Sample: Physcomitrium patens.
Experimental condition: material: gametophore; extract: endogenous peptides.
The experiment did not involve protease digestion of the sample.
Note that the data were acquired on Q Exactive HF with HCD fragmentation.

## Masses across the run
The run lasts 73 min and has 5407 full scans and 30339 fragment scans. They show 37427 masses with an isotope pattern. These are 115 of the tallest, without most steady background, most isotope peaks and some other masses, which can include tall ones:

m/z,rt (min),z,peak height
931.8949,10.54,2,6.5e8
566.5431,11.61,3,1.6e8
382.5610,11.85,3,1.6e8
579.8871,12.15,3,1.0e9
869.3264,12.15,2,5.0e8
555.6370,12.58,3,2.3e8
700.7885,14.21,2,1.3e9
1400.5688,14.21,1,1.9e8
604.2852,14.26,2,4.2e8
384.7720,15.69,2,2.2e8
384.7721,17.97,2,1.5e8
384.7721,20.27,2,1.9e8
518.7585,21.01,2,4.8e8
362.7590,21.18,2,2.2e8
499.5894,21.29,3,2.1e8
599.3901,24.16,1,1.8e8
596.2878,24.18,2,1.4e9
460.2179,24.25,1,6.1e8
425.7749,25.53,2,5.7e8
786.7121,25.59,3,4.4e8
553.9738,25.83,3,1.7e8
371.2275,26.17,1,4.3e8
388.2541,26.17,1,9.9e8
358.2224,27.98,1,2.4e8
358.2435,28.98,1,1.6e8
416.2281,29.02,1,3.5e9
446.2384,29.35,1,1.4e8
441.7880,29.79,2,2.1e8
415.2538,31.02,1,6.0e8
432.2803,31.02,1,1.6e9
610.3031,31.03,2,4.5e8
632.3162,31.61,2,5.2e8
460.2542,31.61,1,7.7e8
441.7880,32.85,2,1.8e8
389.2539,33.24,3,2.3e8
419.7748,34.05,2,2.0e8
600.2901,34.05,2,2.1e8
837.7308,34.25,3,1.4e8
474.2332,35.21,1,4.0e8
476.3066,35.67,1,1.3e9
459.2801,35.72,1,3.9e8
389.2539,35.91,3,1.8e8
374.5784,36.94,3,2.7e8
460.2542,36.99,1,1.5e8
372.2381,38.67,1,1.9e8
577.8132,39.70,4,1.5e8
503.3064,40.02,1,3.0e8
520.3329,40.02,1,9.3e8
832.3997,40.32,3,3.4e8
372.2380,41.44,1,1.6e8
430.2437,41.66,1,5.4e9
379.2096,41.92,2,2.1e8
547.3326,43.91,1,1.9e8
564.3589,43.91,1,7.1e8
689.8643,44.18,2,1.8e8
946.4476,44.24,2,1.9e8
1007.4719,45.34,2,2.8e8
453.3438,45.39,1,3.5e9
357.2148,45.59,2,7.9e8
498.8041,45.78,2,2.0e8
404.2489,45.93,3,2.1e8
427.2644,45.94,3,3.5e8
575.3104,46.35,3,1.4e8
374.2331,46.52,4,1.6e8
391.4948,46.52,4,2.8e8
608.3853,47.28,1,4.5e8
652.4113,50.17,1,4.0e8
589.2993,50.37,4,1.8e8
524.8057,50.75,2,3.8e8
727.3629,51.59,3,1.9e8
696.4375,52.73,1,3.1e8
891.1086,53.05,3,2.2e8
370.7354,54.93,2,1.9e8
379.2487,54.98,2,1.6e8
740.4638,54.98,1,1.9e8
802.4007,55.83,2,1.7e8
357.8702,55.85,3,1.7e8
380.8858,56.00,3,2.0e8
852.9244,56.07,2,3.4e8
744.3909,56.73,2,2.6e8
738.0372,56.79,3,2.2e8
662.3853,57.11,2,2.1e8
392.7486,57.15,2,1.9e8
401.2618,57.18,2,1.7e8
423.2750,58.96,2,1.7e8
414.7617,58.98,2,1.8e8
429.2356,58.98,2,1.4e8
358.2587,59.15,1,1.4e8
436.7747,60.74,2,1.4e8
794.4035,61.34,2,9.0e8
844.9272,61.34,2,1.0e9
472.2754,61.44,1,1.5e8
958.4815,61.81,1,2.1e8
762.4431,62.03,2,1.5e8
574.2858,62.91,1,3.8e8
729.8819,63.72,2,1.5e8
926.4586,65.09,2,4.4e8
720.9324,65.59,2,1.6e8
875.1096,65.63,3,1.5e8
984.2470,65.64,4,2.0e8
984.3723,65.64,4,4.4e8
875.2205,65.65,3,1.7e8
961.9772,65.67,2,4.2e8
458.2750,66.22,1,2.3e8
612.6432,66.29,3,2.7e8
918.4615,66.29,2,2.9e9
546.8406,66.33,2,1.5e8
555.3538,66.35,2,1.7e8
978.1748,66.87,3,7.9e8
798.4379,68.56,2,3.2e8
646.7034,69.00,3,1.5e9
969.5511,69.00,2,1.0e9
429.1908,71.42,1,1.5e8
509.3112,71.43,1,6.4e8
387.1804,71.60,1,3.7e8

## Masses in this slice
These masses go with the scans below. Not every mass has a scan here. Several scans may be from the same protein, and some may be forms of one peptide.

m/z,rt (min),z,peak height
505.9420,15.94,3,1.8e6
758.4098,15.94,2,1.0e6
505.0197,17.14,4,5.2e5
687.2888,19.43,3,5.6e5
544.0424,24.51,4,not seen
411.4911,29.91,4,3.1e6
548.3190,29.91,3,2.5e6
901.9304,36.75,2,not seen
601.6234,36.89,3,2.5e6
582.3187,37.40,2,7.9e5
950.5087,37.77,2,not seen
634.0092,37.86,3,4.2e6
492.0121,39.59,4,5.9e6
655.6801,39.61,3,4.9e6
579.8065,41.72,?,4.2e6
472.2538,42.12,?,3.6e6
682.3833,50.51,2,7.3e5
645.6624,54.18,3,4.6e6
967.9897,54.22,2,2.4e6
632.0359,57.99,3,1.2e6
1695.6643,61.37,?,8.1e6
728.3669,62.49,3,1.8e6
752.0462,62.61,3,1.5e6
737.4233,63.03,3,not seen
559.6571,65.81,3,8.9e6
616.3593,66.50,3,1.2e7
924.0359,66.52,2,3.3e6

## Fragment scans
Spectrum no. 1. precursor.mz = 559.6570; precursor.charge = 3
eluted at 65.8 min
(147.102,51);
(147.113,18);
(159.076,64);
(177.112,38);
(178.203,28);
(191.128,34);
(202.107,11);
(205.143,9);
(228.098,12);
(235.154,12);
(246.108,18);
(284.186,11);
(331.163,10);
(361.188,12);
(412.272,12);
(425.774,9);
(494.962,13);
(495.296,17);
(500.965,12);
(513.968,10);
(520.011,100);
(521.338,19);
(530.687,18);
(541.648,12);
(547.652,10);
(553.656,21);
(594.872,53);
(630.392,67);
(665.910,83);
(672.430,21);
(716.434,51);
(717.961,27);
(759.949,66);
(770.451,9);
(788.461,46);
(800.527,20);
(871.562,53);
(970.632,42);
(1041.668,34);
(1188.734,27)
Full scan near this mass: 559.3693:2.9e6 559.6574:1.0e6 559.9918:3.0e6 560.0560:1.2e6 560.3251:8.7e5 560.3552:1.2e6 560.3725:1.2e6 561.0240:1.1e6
Peak identities:
m/z 147.113: y1+ +K
m/z 672.430: y6+
m/z 800.527: y7+ +K
m/z 871.562: y8+ +A
m/z 970.632: y9+ +V
m/z 1041.668: y10+ +A
m/z 521.338: y10++
m/z 1188.734: y11+ +F
m/z 594.872: y11++
m/z 630.392: y12++ +A
m/z 665.910: y13++ +A
m/z 716.434: y14++ +T
m/z 759.949: y15++ +S
m/z 788.461: y16++ +G
m/z 159.076: b2+ +TG
m/z 246.108: b3+ +S
m/z 228.098: b3-H2O+
m/z 553.656: parent-H2O+++
m/z 331.163: internal STAA
m/z 361.188: internal AAFA
What it could be:
  TGSTAAFAVAKIGELLK | 99%
Protein: ribose-5-phosphate isomerase (LOC112282999, A9TF97)

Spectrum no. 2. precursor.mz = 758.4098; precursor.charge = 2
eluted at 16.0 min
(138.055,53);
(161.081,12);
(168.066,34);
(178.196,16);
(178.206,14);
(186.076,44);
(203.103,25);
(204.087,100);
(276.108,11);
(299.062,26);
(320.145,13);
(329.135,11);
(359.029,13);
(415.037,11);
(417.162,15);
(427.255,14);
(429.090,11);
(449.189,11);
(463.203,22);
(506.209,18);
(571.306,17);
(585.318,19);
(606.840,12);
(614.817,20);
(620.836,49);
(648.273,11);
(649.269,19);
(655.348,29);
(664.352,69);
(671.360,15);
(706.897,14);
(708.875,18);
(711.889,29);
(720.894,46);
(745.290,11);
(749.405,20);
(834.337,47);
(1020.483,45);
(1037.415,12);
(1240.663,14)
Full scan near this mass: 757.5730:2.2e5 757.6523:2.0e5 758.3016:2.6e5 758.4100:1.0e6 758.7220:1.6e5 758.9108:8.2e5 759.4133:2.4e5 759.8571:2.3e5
Peak identities:
m/z 708.875: y14++
m/z 585.318: b11++
m/z 1240.663: b12+ +A
m/z 620.836: b12++
m/z 664.352: b13++ +S
m/z 720.894: b14++ +L
m/z 655.348: b13-H2O++
m/z 711.889: b14-H2O++
m/z 749.405: parent-H2O++
What it could be:
  VPTSKRTAEQAASLG | 90%
Protein: ribose-5-phosphate isomerase (LOC112282999, A9TF97)

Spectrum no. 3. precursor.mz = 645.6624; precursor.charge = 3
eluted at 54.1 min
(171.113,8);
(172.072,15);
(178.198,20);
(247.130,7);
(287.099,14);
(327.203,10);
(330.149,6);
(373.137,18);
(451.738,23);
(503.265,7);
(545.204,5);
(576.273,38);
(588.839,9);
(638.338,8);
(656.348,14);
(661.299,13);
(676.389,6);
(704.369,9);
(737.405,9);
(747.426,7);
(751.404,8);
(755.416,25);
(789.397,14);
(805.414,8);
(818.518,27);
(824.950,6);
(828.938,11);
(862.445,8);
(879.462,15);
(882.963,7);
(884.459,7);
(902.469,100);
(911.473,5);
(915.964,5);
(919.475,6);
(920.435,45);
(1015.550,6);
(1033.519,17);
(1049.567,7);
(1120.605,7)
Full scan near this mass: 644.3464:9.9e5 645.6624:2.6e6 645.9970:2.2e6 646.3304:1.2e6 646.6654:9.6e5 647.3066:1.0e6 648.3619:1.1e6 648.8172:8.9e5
Peak identities:
m/z 247.130: y2+ +VE
m/z 576.273: y5+ +PMT
m/z 704.369: y6+ +K
m/z 805.414: y7+ +T
m/z 902.469: y8+ +P
m/z 451.738: y8++
m/z 1015.550: y9+ +I
m/z 824.950: y15++
m/z 172.072: b2+ +NG
m/z 287.099: b3+ +D
m/z 661.299: b7+
m/z 789.397: b8+ +K
m/z 920.435: b9+ +M
m/z 1033.519: b10+ +I
m/z 884.459: y8-H2O+
m/z 545.204: b6-NH3+
m/z 327.203: internal PTK
m/z 330.149: internal PMT
m/z 656.348: internal PTKPMT
What it could be:
  NGDAGFVKMIPTKPMTVE | 99%
Protein: Elongation factor 1-alpha (LOC112292377, A9SA04)

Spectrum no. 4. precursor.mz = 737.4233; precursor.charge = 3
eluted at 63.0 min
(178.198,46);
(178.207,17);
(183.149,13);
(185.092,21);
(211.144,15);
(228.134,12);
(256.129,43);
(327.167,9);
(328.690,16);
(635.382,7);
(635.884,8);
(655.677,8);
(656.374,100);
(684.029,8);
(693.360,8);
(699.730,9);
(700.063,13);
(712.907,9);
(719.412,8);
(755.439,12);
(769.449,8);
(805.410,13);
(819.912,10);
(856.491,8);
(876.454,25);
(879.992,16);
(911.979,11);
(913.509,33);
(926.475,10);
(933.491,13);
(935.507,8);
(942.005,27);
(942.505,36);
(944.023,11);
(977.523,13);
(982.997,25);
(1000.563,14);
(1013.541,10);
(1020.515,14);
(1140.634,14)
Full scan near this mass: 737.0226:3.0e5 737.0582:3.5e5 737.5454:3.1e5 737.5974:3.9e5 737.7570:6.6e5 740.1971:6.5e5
Peak identities:
m/z 656.374: y6+
m/z 328.690: y6++
m/z 755.439: y7+ +V
m/z 856.491: y8+ +T
m/z 913.509: y9+ +G
m/z 1140.634: y12+ +GGI
m/z 879.992: y17++
m/z 944.023: y18++ +Q
m/z 1000.563: y19++ +L
m/z 699.730: y20+++ +P
m/z 211.144: b2+ +LP
m/z 935.507: y18-NH3++
m/z 719.412: b14-H2O++
m/z 183.149: a2+
m/z 228.134: internal IGG
m/z 700.063: y20+++ iso1
What it could be:
  LPLQDVYKIGGIGTVPVGRVE | 90%
Protein: Elongation factor 1-alpha (LOC112292377, A9SA04)

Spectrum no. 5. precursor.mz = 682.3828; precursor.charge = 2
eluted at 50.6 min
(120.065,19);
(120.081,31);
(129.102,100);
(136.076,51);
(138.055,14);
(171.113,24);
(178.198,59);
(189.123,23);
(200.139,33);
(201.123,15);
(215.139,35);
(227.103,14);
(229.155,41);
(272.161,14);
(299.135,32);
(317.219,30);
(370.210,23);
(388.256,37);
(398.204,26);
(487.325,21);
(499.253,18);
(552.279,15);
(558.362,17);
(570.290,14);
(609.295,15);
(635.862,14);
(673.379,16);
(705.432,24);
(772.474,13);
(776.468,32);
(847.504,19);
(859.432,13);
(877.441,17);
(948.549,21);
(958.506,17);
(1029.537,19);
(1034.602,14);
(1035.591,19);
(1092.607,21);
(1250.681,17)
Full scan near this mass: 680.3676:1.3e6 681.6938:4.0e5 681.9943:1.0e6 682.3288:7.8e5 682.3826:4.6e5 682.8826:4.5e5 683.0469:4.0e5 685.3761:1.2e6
Peak identities:
m/z 189.123: y2+ +IG
m/z 317.219: y3+ +K
m/z 388.256: y4+ +A
m/z 487.325: y5+ +V
m/z 558.362: y6+ +A
m/z 705.432: y7+ +F
m/z 776.468: y8+ +A
m/z 847.504: y9+ +A
m/z 948.549: y10+ +T
m/z 1035.591: y11+ +S
m/z 1092.607: y12+ +G
m/z 1250.681: y14+ +GT
m/z 171.113: b2+ +LG
m/z 272.161: b3+ +T
m/z 877.441: b10+
m/z 398.204: b5-H2O+
m/z 499.253: b6-H2O+
m/z 570.290: b7-H2O+
m/z 859.432: b10-H2O+
m/z 958.506: b11-H2O+
m/z 1029.537: b12-H2O+
m/z 635.862: b14-H2O++
m/z 673.379: parent-H2O++
m/z 200.139: internal AK
m/z 120.081: imm F
What it could be:
  LGTGSTAAFAVAKIG | 99%
Protein: ribose-5-phosphate isomerase (LOC112282999, A9TF97)

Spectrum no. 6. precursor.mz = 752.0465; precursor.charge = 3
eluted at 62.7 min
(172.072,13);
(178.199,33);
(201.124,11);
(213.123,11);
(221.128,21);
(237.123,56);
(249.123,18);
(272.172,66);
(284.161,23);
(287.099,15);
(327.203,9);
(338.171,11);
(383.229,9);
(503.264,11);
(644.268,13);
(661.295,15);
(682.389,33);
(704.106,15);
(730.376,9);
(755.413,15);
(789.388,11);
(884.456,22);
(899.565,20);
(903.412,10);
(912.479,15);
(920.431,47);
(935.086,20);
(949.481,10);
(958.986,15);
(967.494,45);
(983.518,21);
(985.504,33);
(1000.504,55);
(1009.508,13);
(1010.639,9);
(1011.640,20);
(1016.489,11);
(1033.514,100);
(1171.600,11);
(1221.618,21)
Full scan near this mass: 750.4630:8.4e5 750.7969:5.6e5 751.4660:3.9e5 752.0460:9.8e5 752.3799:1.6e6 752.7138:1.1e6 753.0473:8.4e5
Compared with scan 3, this peptide measures about 319.15 Da heavier. Recurring here: scan 3's b2+, b3+, b7+, b8+, b9+ and b10+. Moved by the same mass: scan 3's y8+ to 1221.618 (y11+ here).
Peak identities:
m/z 237.123: y2+ +FA
m/z 338.171: y3+ +T
m/z 1221.618: y11+
m/z 172.072: b2+ +NG
m/z 287.099: b3+ +D
m/z 661.295: b7+
m/z 789.388: b8+ +K
m/z 920.431: b9+ +M
m/z 1033.514: b10+ +I
m/z 958.986: b18++
m/z 1009.508: b19++ +T
m/z 644.268: b7-NH3+
m/z 1016.489: b10-NH3+
m/z 1000.504: b19-H2O++
m/z 201.124: internal TV
m/z 221.128: internal TF-CO
m/z 249.123: internal TF
m/z 327.203: internal PTK
What it could be:
  NGDAGFVKMIPTKPMTVETFA | 90%
Protein: Elongation factor 1-alpha (LOC112292377, A9SA04)

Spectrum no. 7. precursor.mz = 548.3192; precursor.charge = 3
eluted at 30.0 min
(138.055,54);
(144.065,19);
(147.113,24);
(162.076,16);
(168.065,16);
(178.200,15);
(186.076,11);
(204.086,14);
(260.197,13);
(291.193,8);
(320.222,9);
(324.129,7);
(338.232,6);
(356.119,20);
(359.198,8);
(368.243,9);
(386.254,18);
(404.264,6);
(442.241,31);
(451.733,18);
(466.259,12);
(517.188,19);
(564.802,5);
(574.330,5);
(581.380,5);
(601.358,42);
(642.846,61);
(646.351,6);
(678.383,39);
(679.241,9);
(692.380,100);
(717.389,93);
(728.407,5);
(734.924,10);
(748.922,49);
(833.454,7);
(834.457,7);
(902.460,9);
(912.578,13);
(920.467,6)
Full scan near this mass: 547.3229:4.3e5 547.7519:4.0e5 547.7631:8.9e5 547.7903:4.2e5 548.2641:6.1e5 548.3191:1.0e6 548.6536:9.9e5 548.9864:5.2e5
Peak identities:
m/z 147.113: y1+ +K
m/z 260.197: y2+ +I
m/z 601.358: y11++
m/z 442.241: b4+
m/z 564.802: b10++
m/z 642.846: b12++ +VG
m/z 692.380: b13++ +V
m/z 748.922: b14++ +I
m/z 728.407: y13-NH3++
What it could be:
  AVRDMRQTVAVGVIK | 90%
Protein: Elongation factor 1-alpha (LOC112292377, A9SA04)

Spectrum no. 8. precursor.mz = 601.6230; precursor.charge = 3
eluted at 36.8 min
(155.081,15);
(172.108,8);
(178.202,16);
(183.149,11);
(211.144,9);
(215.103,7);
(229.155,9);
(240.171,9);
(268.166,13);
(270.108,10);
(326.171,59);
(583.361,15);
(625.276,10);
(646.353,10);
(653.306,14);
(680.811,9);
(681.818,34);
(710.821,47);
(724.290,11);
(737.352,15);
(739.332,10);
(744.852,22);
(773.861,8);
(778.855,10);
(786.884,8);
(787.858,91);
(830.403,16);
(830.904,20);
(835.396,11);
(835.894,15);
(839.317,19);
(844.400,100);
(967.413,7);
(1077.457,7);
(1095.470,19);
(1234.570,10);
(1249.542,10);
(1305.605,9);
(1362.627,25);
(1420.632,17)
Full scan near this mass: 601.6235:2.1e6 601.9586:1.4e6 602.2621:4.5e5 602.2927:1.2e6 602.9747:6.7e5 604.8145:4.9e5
Peak identities:
m/z 229.155: y2+ +LP
m/z 215.103: b2+ +VD
m/z 724.290: b6+
m/z 839.317: b7+ +D
m/z 967.413: b8+ +K
m/z 1095.470: b9+ +Q
m/z 1305.605: b11+ +PL
m/z 653.306: b11++
m/z 1420.632: b12+ +D
m/z 710.821: b12++
m/z 787.858: b14++ +PG
m/z 844.400: b15++ +L
m/z 211.144: y2-H2O+
m/z 268.166: y3-H2O+
m/z 1077.457: b9-H2O+
m/z 778.855: b14-H2O++
m/z 835.396: b15-H2O++
m/z 835.894: b15-NH3++
m/z 155.081: internal PG
m/z 270.108: internal DPG
m/z 326.171: internal PLD
What it could be:
  VDDQEHDKQPLDPGLP | 99%
Protein: Phosphoglycerate kinase (LOC112287899, A9TR23)

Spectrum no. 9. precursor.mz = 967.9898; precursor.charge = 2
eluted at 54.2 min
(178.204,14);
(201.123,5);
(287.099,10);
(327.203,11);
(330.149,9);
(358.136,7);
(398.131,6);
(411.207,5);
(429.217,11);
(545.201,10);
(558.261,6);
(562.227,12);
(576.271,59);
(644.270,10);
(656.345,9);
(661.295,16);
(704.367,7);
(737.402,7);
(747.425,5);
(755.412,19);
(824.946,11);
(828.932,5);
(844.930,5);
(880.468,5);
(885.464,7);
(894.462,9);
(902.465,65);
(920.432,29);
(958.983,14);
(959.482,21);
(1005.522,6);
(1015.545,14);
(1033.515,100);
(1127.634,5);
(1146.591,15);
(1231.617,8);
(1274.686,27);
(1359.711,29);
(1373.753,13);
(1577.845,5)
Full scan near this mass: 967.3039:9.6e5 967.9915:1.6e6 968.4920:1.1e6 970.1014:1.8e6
Same neutral mass as scan 3, at another charge and at about the same time. Recurring here: scan 3's b7+, b9+, b10+, y5+, y6+, y8+, y9+ and y15++.
Peak identities:
m/z 576.271: y5+
m/z 704.367: y6+ +K
m/z 902.465: y8+ +PT
m/z 1015.545: y9+ +I
m/z 1146.591: y10+ +M
m/z 1274.686: y11+ +K
m/z 1373.753: y12+ +V
m/z 1577.845: y14+ +GF
m/z 824.946: y15++ +A
m/z 287.099: b3+ +NGD
m/z 358.136: b4+ +A
m/z 562.227: b6+ +GF
m/z 661.295: b7+ +V
m/z 920.432: b9+ +KM
m/z 1033.515: b10+ +I
m/z 1231.617: b12+ +PT
m/z 1359.711: b13+ +K
m/z 844.930: b16++ +PMT
m/z 894.462: b17++ +V
m/z 558.261: y5-H2O+
m/z 398.131: b5-NH3+
m/z 545.201: b6-NH3+
m/z 644.270: b7-NH3+
m/z 885.464: b17-H2O++
m/z 1005.522: a10+
m/z 958.983: parent-H2O++
m/z 959.482: parent-NH3++
m/z 201.123: internal TV
m/z 327.203: internal PTK
m/z 330.149: internal PMT
m/z 429.217: internal PMTV
m/z 656.345: internal PTKPMT
What it could be:
  NGDAGFVKMIPTKPMTVE | 99%
Protein: Elongation factor 1-alpha (LOC112292377, A9SA04)

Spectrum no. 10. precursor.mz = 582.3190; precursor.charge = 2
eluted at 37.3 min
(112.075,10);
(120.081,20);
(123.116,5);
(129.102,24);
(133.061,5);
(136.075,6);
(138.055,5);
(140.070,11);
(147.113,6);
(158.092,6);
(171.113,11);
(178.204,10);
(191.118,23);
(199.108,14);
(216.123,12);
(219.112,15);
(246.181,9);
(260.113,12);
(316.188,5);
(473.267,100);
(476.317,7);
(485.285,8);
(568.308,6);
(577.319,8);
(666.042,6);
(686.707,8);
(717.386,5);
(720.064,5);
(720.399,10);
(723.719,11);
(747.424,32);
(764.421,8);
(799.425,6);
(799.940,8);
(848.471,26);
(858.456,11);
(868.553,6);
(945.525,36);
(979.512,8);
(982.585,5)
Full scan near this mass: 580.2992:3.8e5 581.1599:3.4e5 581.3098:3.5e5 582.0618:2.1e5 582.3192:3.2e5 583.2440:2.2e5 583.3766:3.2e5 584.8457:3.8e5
Peak identities:
m/z 147.113: y1+ +K
m/z 246.181: y2+ +V
m/z 577.319: y5+ +TTE
m/z 747.424: y7+ +GL
m/z 848.471: y8+ +T
m/z 945.525: y9+ +P
m/z 473.267: y9++
m/z 219.112: b2+ +FA
m/z 129.102: y1-H2O+
m/z 191.118: a2+
m/z 171.113: internal GL
m/z 199.108: internal PT
m/z 316.188: internal LTT
m/z 120.081: imm F
What it could be:
  FAPTGLTTEVK | 98%
Protein: Elongation factor 1-alpha (LOC112292377, A9SA04)

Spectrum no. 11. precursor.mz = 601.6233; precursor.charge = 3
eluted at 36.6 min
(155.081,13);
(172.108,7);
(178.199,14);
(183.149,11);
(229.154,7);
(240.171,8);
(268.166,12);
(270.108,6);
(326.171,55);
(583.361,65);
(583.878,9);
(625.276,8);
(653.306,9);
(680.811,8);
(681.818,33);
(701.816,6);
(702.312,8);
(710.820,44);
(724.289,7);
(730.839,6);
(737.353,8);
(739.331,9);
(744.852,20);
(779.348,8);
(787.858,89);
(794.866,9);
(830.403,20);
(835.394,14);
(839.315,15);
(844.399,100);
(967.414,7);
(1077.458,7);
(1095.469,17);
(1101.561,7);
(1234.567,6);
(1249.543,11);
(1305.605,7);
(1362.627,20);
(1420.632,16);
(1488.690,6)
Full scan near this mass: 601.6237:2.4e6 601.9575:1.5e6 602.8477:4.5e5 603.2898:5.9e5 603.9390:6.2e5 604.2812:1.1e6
The same precursor as scan 8 and at about the same time. Shared peaks include scan 8's b9+, b11+, b11++, b12+, b12++, b14++, b15++ and y2+.
Peak identities:
m/z 229.154: y2+ +LP
m/z 724.289: b6+
m/z 839.315: b7+ +D
m/z 967.414: b8+ +K
m/z 1095.469: b9+ +Q
m/z 1305.605: b11+ +PL
m/z 653.306: b11++
m/z 1420.632: b12+ +D
m/z 710.820: b12++
m/z 787.858: b14++ +PG
m/z 844.399: b15++ +L
m/z 268.166: y3-H2O+
m/z 1077.458: b9-H2O+
m/z 701.816: b12-H2O++
m/z 702.312: b12-NH3++
m/z 779.348: b14-NH3++
m/z 835.394: b15-H2O++
m/z 155.081: internal PG
m/z 270.108: internal DPG
m/z 326.171: internal PLD
What it could be:
  VDDQEHDKQPLDPGLP | 99%
Protein: Phosphoglycerate kinase (LOC112287899, A9TR23)

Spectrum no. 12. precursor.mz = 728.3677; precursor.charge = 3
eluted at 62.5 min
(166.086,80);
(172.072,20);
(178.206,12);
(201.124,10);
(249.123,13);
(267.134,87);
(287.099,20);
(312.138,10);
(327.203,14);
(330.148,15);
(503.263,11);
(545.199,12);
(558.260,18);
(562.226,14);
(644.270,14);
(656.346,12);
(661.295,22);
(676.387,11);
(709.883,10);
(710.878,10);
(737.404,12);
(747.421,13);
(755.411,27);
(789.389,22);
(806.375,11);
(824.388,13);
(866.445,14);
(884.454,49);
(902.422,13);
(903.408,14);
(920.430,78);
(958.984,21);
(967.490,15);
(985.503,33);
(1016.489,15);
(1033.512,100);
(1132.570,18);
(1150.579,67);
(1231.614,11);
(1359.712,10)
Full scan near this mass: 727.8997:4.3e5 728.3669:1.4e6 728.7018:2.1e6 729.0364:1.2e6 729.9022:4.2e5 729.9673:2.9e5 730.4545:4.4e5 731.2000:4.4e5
Compared with scan 6, this peptide measures about 71.04 Da lighter. Shared peaks include scan 6's b2+, b3+, b7+, b8+, b9+, b10+ and b18++. Shifted by that mass: that scan's y2+ to 166.086 (y1+ here), y3+ to 267.134 (y2+ here), y11+ to 1150.579 (y10+ here).
Peak identities:
m/z 166.086: y1+ +F
m/z 267.134: y2+ +T
m/z 824.388: y7+
m/z 1150.579: y10+ +PTK
m/z 172.072: b2+ +NG
m/z 287.099: b3+ +D
m/z 562.226: b6+ +AGF
m/z 661.295: b7+ +V
m/z 789.389: b8+ +K
m/z 920.430: b9+ +M
m/z 1033.512: b10+ +I
m/z 1231.614: b12+ +PT
m/z 1359.712: b13+ +K
m/z 958.984: b18++
m/z 249.123: y2-H2O+
m/z 806.375: y7-H2O+
m/z 1132.570: y10-H2O+
m/z 545.199: b6-NH3+
m/z 644.270: b7-NH3+
m/z 902.422: b9-H2O+
m/z 903.408: b9-NH3+
m/z 1016.489: b10-NH3+
m/z 201.124: internal TV
m/z 312.138: internal PMT-H2O
m/z 327.203: internal PTK
m/z 330.148: internal PMT
m/z 558.260: internal PMTVE
m/z 656.346: internal PTKPMT
What it could be:
  NGDAGFVKMIPTKPMTVETF | 99%
Protein: Elongation factor 1-alpha (LOC112292377, A9SA04)

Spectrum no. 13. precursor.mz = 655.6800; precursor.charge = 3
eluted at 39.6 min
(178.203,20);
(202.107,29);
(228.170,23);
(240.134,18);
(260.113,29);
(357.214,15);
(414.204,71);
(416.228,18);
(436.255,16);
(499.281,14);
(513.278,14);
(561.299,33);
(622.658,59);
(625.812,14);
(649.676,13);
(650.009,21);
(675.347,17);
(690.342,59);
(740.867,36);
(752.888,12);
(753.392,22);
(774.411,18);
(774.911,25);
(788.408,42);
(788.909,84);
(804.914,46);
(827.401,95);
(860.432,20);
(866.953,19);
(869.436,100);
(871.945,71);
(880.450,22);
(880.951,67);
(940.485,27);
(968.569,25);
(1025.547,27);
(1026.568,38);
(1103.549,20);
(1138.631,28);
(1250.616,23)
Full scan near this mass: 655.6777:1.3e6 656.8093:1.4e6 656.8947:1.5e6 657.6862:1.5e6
Peak identities:
m/z 561.299: y5+
m/z 690.342: y6+ +E
m/z 827.401: y7+ +H
m/z 414.204: y7++
m/z 940.485: y8+ +I
m/z 1103.549: y9+ +Y
m/z 1250.616: y10+ +F
m/z 625.812: y10++
m/z 675.347: y11++ +V
m/z 740.867: y12++ +M
m/z 804.914: y13++ +K
m/z 869.436: y14++ +E
m/z 622.658: y15+++ +K
m/z 228.170: b2+ +VK
m/z 357.214: b3+ +E
m/z 1025.547: b8+
m/z 513.278: b8++
m/z 1138.631: b9+ +I
m/z 860.432: y14-H2O++
m/z 649.676: parent-H2O+++
m/z 650.009: parent-NH3+++
What it could be:
  VKEKMVFYIHEIRSAD | 99%
Protein: Dirigent protein (LOC112291423, A0A2K1JFW9)

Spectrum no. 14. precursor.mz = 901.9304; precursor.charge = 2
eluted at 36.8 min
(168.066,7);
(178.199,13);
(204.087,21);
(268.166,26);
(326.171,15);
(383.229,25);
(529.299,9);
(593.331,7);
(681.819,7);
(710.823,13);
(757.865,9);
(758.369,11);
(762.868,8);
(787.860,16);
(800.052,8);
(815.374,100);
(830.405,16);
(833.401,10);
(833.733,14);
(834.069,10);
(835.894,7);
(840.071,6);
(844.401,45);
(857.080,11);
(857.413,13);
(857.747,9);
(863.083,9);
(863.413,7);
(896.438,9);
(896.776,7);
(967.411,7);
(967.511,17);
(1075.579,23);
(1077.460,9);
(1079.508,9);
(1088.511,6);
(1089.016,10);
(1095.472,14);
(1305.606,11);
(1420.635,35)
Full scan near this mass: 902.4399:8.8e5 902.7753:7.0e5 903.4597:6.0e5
The same neutral mass as scan 8, at another charge and at about the same time. Recurring here: scan 8's b8+, b9+, b11+, b12+, b12++, b14++ and b15++.
Peak identities:
m/z 383.229: y4+
m/z 967.411: b8+
m/z 1095.472: b9+ +Q
m/z 1305.606: b11+ +PL
m/z 1420.635: b12+ +D
m/z 710.823: b12++
m/z 787.860: b14++ +PG
m/z 844.401: b15++ +L
m/z 268.166: y3-H2O+
m/z 593.331: y6-H2O+
m/z 1077.460: b9-H2O+
m/z 835.894: b15-NH3++
m/z 326.171: internal PLD
What it could be:
  VDDQEHDKQPLDPGLP | 90%
Protein: Phosphoglycerate kinase (LOC112287899, A9TR23)

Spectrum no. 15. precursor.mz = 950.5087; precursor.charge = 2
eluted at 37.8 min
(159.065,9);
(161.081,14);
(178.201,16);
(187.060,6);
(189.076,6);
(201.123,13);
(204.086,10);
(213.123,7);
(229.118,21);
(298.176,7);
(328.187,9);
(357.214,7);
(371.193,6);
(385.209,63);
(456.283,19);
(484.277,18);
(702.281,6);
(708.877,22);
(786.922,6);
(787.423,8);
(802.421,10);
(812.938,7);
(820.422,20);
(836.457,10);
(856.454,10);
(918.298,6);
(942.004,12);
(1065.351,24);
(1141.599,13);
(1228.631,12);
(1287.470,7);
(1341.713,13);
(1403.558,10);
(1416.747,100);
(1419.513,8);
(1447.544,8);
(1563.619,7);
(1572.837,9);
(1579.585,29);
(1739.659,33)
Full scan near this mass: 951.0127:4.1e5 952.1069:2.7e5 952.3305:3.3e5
Against scan 2, this peptide measures about 384.20 Da heavier. The peaks in common include scan 2's y14++. Shifted by that mass, divided by the ion's charge: that scan's b12++ to 812.938 (b16++ here), b13++ to 856.454 (b17++ here).
Peak identities:
m/z 1416.747: y14+
m/z 708.877: y14++
m/z 1572.837: y16+ +GV
m/z 786.922: y16++
m/z 836.457: y17++ +V
m/z 229.118: b2+ +DI
m/z 328.187: b3+ +V
m/z 385.209: b4+ +G
m/z 484.277: b5+ +V
m/z 812.938: b16++
m/z 856.454: b17++ +S
m/z 201.123: a2+
m/z 357.214: a4+
m/z 456.283: a5+
m/z 942.004: parent-NH3++
m/z 298.176: internal VPT
m/z 787.423: y16++ iso1
What it could be:
  DIVGVPTSKRTAEQAASLG | 90%
Protein: ribose-5-phosphate isomerase (LOC112282999, A9TF97)

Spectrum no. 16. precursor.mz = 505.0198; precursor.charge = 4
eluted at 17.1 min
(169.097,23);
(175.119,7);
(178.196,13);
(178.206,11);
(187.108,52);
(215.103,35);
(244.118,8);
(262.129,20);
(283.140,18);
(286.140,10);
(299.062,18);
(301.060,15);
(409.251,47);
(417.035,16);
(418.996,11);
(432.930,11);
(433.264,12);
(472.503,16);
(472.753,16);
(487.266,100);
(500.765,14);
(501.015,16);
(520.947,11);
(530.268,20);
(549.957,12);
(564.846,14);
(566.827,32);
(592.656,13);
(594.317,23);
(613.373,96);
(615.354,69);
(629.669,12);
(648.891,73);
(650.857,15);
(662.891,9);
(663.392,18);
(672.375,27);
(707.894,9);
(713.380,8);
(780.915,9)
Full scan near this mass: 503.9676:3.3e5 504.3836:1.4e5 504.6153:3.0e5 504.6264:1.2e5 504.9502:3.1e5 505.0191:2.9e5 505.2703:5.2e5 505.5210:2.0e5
Peak identities:
m/z 175.119: y1+ +R
m/z 530.268: y10++
m/z 594.317: y11++ +K
m/z 650.857: y12++ +L
m/z 780.915: y14++ +PY
m/z 520.947: y14+++
m/z 549.957: y15+++ +S
m/z 592.656: y16+++ +K
m/z 500.765: parent-NH3++++
m/z 501.015: parent-NH3++++ iso1
What it could be:
  [Acetyl]-AQKSPYLKQRDGNGSGLR | 90%
Protein: Phosphoglycerate kinase (LOC112287899, A9TR23)

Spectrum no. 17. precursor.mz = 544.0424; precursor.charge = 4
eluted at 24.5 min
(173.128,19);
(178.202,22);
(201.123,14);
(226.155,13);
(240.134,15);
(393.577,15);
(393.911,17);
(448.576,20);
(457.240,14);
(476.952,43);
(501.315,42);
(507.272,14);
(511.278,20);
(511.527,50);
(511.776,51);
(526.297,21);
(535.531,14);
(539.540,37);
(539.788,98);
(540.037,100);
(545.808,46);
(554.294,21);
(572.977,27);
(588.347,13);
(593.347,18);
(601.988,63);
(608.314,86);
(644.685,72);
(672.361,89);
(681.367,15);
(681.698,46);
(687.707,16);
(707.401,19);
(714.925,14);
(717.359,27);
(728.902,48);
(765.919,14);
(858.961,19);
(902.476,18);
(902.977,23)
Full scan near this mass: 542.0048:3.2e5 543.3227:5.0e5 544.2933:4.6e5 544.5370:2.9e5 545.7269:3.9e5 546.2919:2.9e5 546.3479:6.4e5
Relative to scan 16, this peptide measures about 156.09 Da heavier. Moved by the same mass, divided by the ion's charge: scan 16's y10++ to 608.314 (y12++ here), y11++ to 672.361 (y13++ here), y12++ to 728.902 (y14++ here), y14++ to 858.961 (y16++ here), y14+++ to 572.977 (y16+++ here).
Peak identities:
m/z 501.315: y5+
m/z 588.347: y6+ +S
m/z 608.314: y12++
m/z 672.361: y13++ +K
m/z 448.576: y13+++
m/z 728.902: y14++ +L
m/z 858.961: y16++ +PY
m/z 572.977: y16+++
m/z 902.476: y17++ +S
m/z 601.988: y17+++
m/z 644.685: y18+++ +K
m/z 457.240: b4+
m/z 554.294: b5+ +P
m/z 717.359: b6+ +Y
m/z 526.297: a5+
m/z 539.540: parent-H2O++++
m/z 539.788: parent-NH3++++
m/z 540.037: parent-NH3++++ iso1
m/z 902.977: y17++ iso1
What it could be:
  [Acetyl]-AQKSPYLKQRDGNGSGLRVG | 90%
Protein: Phosphoglycerate kinase (LOC112287899, A9TR23)

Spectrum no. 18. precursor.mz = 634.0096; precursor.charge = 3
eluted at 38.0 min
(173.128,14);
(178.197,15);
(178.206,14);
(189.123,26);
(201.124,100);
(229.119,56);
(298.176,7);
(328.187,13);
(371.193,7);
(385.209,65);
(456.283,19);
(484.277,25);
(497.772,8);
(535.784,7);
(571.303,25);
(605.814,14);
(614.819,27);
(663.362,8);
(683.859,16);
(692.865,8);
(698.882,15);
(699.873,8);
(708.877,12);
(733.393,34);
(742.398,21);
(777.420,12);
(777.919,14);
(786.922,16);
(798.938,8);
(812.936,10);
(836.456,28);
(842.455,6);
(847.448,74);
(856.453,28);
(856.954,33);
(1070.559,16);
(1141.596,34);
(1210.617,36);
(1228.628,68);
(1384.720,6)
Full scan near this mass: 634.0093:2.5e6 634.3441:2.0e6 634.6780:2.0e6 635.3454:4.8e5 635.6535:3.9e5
Same neutral mass as scan 15, at another charge and at about the same time. Recurring here: scan 15's b3+, b4+, b5+, b16++, b17++, y14++, y16++ and y17++.
Peak identities:
m/z 189.123: y2+ +LG
m/z 708.877: y14++
m/z 786.922: y16++ +GV
m/z 836.456: y17++ +V
m/z 229.119: b2+ +DI
m/z 328.187: b3+ +V
m/z 385.209: b4+ +G
m/z 484.277: b5+ +V
m/z 777.420: b15++
m/z 812.936: b16++ +A
m/z 856.453: b17++ +S
m/z 699.873: y14-H2O++
m/z 777.919: y16-H2O++
m/z 733.393: b14-NH3++
m/z 847.448: b17-H2O++
m/z 201.124: a2+
m/z 456.283: a5+
m/z 298.176: internal VPT
m/z 856.954: b17++ iso1
What it could be:
  DIVGVPTSKRTAEQAASLG | 90%
Protein: ribose-5-phosphate isomerase (LOC112282999, A9TF97)

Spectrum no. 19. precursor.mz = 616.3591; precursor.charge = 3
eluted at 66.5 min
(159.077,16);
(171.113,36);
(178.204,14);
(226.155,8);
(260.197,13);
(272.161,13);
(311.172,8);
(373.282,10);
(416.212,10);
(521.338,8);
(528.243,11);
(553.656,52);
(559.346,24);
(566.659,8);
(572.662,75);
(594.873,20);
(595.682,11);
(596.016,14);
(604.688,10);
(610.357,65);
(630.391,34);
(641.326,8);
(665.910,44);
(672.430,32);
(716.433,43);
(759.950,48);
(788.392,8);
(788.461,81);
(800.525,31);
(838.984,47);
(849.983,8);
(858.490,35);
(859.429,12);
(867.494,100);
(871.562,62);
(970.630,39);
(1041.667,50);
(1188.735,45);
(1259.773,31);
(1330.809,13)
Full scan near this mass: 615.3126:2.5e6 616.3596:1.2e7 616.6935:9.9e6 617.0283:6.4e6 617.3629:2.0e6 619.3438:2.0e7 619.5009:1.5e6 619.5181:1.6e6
Compared with scan 1, the neutral mass is about 170.11 Da heavier. Shared peaks include scan 1's y10++, y11+, y11++, y12++, y13++, y14++, y15++ and y16++. Shifted by that mass: scan 1's b3+ to 416.212 (b5+ here).
Peak identities:
m/z 260.197: y2+ +LK
m/z 373.282: y3+ +L
m/z 559.346: y5+ +GE
m/z 672.430: y6+ +I
m/z 800.525: y7+ +K
m/z 871.562: y8+ +A
m/z 970.630: y9+ +V
m/z 1041.667: y10+ +A
m/z 521.338: y10++
m/z 1188.735: y11+ +F
m/z 594.873: y11++
m/z 1259.773: y12+ +A
m/z 630.391: y12++
m/z 1330.809: y13+ +A
m/z 665.910: y13++
m/z 716.433: y14++ +T
m/z 759.950: y15++ +S
m/z 788.461: y16++ +G
m/z 838.984: y17++ +T
m/z 867.494: y18++ +G
m/z 171.113: b2+ +LG
m/z 272.161: b3+ +T
m/z 416.212: b5+ +GS
m/z 858.490: y18-H2O++
m/z 311.172: b4-H2O+
m/z 641.326: b8-H2O+
m/z 788.392: b9-H2O+
m/z 859.429: b10-H2O+
m/z 610.357: parent-H2O+++
m/z 159.077: internal GT
What it could be:
  LGTGSTAAFAVAKIGELLK | 99%
Protein: ribose-5-phosphate isomerase (LOC112282999, A9TF97)

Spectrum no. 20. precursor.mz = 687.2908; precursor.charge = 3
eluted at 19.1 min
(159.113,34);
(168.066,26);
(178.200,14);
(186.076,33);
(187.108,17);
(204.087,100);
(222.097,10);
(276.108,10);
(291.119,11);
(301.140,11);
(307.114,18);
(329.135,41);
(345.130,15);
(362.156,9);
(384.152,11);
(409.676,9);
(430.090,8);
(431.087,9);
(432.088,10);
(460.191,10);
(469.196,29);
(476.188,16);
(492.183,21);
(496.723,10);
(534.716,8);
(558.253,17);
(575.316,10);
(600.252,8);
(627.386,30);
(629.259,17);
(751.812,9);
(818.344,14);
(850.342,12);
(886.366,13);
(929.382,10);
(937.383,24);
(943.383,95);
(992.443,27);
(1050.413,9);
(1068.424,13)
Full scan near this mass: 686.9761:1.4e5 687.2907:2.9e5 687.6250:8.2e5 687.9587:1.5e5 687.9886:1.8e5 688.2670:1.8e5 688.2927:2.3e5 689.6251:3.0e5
Peak identities:
m/z 558.253: y6+
m/z 992.443: y10+
m/z 496.723: y10++
m/z 187.108: b2+ +SV
m/z 937.383: b8+
m/z 469.196: b8++
m/z 1068.424: b9+ +M
m/z 534.716: b9++
m/z 751.812: b13++
m/z 886.366: b16++ +PGD
m/z 943.383: b17++ +N
m/z 460.191: b8-H2O++
m/z 1050.413: b9-H2O+
m/z 159.113: a2+
m/z 384.152: internal PGDN
What it could be:
  SVEMHHESMPEAHPGDNVG | 90%
Protein: Elongation factor 1-alpha (LOC112292377, A9SA04)

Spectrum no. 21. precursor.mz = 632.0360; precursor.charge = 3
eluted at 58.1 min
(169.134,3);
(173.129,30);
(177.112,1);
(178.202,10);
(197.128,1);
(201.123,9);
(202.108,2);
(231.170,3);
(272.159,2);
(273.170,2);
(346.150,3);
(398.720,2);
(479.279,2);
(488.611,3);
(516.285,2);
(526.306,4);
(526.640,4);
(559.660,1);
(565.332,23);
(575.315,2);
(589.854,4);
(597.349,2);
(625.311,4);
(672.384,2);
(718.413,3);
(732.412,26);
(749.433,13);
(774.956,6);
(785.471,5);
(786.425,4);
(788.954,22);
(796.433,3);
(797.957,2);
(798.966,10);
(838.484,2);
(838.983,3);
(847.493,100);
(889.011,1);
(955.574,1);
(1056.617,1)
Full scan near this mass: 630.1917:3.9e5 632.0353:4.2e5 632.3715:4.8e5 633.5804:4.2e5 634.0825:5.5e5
Peak identities:
m/z 231.170: y2+ +LV
m/z 516.285: y5+ +PGM
m/z 672.384: y6+ +R
m/z 785.471: y7+ +I
m/z 955.574: y9+ +GI
m/z 1056.617: y10+ +T
m/z 749.433: y14++
m/z 798.966: y15++ +V
m/z 847.493: y16++ +P
m/z 565.332: y16+++
m/z 201.123: b2+ +TV
m/z 838.484: b8+
m/z 889.011: b17++
m/z 838.983: y16-NH3++
m/z 173.129: a2+
m/z 169.134: internal VP-CO
m/z 197.128: internal VP
m/z 272.159: internal TGI
What it could be:
  TVPVGRVETGIIRPGMLV | 99%
Protein: Elongation factor 1-alpha (LOC112292377, A9SA04)

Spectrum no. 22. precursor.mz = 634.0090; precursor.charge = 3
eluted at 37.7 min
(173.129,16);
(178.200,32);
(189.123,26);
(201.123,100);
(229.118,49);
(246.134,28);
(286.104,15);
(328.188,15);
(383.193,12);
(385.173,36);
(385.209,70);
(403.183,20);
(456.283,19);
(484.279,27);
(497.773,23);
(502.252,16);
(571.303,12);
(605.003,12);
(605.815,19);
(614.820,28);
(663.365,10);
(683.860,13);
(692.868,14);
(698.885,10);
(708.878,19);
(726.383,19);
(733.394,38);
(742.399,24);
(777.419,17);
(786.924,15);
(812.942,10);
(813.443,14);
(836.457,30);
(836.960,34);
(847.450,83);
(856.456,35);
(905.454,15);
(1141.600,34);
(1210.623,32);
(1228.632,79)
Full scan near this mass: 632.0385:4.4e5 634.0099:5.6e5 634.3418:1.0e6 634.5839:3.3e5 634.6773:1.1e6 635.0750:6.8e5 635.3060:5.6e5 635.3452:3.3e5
Same precursor as scan 18 and at about the same time. Shared peaks include that scan's b5+, b15++, b16++, b17++, y2+, y14++, y16++ and y17++.
Peak identities:
m/z 189.123: y2+ +LG
m/z 708.878: y14++
m/z 786.924: y16++ +GV
m/z 836.457: y17++ +V
m/z 229.118: b2+ +DI
m/z 328.188: b3+ +V
m/z 385.209: b4+ +G
m/z 484.279: b5+ +V
m/z 777.419: b15++
m/z 812.942: b16++ +A
m/z 856.456: b17++ +S
m/z 733.394: b14-NH3++
m/z 847.450: b17-H2O++
m/z 201.123: a2+
m/z 456.283: a5+
m/z 813.443: b16++ iso1
m/z 836.960: y17++ iso1
What it could be:
  DIVGVPTSKRTAEQAASLG | 90%
Protein: ribose-5-phosphate isomerase (LOC112282999, A9TF97)

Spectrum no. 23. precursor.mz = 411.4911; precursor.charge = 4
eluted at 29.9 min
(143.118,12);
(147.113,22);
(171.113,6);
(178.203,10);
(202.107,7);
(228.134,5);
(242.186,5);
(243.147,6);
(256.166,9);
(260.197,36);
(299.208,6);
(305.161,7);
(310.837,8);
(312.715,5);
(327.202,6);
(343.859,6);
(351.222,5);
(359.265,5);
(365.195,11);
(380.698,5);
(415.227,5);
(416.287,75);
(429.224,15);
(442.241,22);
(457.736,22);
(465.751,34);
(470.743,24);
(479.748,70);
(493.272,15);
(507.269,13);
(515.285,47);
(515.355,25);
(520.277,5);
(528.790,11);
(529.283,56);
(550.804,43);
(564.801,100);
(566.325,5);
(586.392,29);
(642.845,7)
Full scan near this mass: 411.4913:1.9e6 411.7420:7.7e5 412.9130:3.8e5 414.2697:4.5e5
Same neutral mass as scan 7, at another charge and at about the same time. The peaks in common include that scan's b4+, b10++, b12++, y1+ and y2+.
Peak identities:
m/z 147.113: y1+ +K
m/z 260.197: y2+ +I
m/z 359.265: y3+ +V
m/z 416.287: y4+ +G
m/z 515.355: y5+ +V
m/z 586.392: y6+ +A
m/z 171.113: b2+ +AV
m/z 442.241: b4+ +RD
m/z 365.195: b6++ +MR
m/z 429.224: b7++ +Q
m/z 479.748: b8++ +T
m/z 529.283: b9++ +V
m/z 564.801: b10++ +A
m/z 642.845: b12++ +VG
m/z 242.186: y2-H2O+
m/z 470.743: b8-H2O++
m/z 520.277: b9-H2O++
m/z 143.118: a2+
m/z 228.134: internal AVG
m/z 256.166: internal VGV
m/z 327.202: internal VAVG
What it could be:
  AVRDMRQTVAVGVIK | 99%
Protein: Elongation factor 1-alpha (LOC112292377, A9SA04)

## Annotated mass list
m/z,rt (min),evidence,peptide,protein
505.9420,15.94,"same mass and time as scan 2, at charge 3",VPTSKRTAEQAASLG,ribose-5-phosphate isomerase (A9TF97)
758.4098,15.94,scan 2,VPTSKRTAEQAASLG,ribose-5-phosphate isomerase (A9TF97)
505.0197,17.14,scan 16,[Acetyl]-AQKSPYLKQRDGNGSGLR,Phosphoglycerate kinase (A9TR23)
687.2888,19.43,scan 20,SVEMHHESMPEAHPGDNVG,Elongation factor 1-alpha (A9SA04)
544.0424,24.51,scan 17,[Acetyl]-AQKSPYLKQRDGNGSGLRVG,Phosphoglycerate kinase (A9TR23)
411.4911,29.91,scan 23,AVRDMRQTVAVGVIK,Elongation factor 1-alpha (A9SA04)
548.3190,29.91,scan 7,AVRDMRQTVAVGVIK,Elongation factor 1-alpha (A9SA04)
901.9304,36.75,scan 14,VDDQEHDKQPLDPGLP,Phosphoglycerate kinase (A9TR23)
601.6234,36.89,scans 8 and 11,VDDQEHDKQPLDPGLP,Phosphoglycerate kinase (A9TR23)
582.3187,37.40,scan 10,FAPTGLTTEVK,Elongation factor 1-alpha (A9SA04)
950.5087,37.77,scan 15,DIVGVPTSKRTAEQAASLG,ribose-5-phosphate isomerase (A9TF97)
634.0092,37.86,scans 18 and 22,DIVGVPTSKRTAEQAASLG,ribose-5-phosphate isomerase (A9TF97)
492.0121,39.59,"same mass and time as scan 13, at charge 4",VKEKMVFYIHEIRSAD,Dirigent protein (A0A2K1JFW9)
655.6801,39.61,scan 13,VKEKMVFYIHEIRSAD,Dirigent protein (A0A2K1JFW9)
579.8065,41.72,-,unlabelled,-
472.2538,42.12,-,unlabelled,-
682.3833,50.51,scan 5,LGTGSTAAFAVAKIG,ribose-5-phosphate isomerase (A9TF97)
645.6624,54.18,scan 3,NGDAGFVKMIPTKPMTVE,Elongation factor 1-alpha (A9SA04)
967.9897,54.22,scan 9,NGDAGFVKMIPTKPMTVE,Elongation factor 1-alpha (A9SA04)
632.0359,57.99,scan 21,TVPVGRVETGIIRPGMLV,Elongation factor 1-alpha (A9SA04)
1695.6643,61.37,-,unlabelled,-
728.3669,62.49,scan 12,NGDAGFVKMIPTKPMTVETF,Elongation factor 1-alpha (A9SA04)
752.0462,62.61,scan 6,NGDAGFVKMIPTKPMTVETFA,Elongation factor 1-alpha (A9SA04)
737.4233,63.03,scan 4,LPLQDVYKIGGIGTVPVGRVE,Elongation factor 1-alpha (A9SA04)
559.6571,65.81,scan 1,TGSTAAFAVAKIGELLK,ribose-5-phosphate isomerase (A9TF97)
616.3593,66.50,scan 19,LGTGSTAAFAVAKIGELLK,ribose-5-phosphate isomerase (A9TF97)
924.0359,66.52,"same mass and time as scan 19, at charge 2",LGTGSTAAFAVAKIGELLK,ribose-5-phosphate isomerase (A9TF97)

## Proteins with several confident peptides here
- Scans 1, 2, 5, 15, 18, 19 and 22: 5 peptides of ribose-5-phosphate isomerase (LOC112282999, A9TF97). These scans cover residues 111-129 and 135-153 of its 320 residues.
- Scans 3, 4, 6, 7, 9, 10, 12, 20, 21 and 23: 8 peptides of Elongation factor 1-alpha (LOC112292377, A9SA04). These scans cover residues 236-266, 268-297, 384-404 and 413-427 of its 447 residues.
- Scans 8, 11, 14, 16 and 17: 3 peptides of Phosphoglycerate kinase (LOC112287899, A9TR23). These scans cover residues 2-21 and 24-39 of its 474 residues.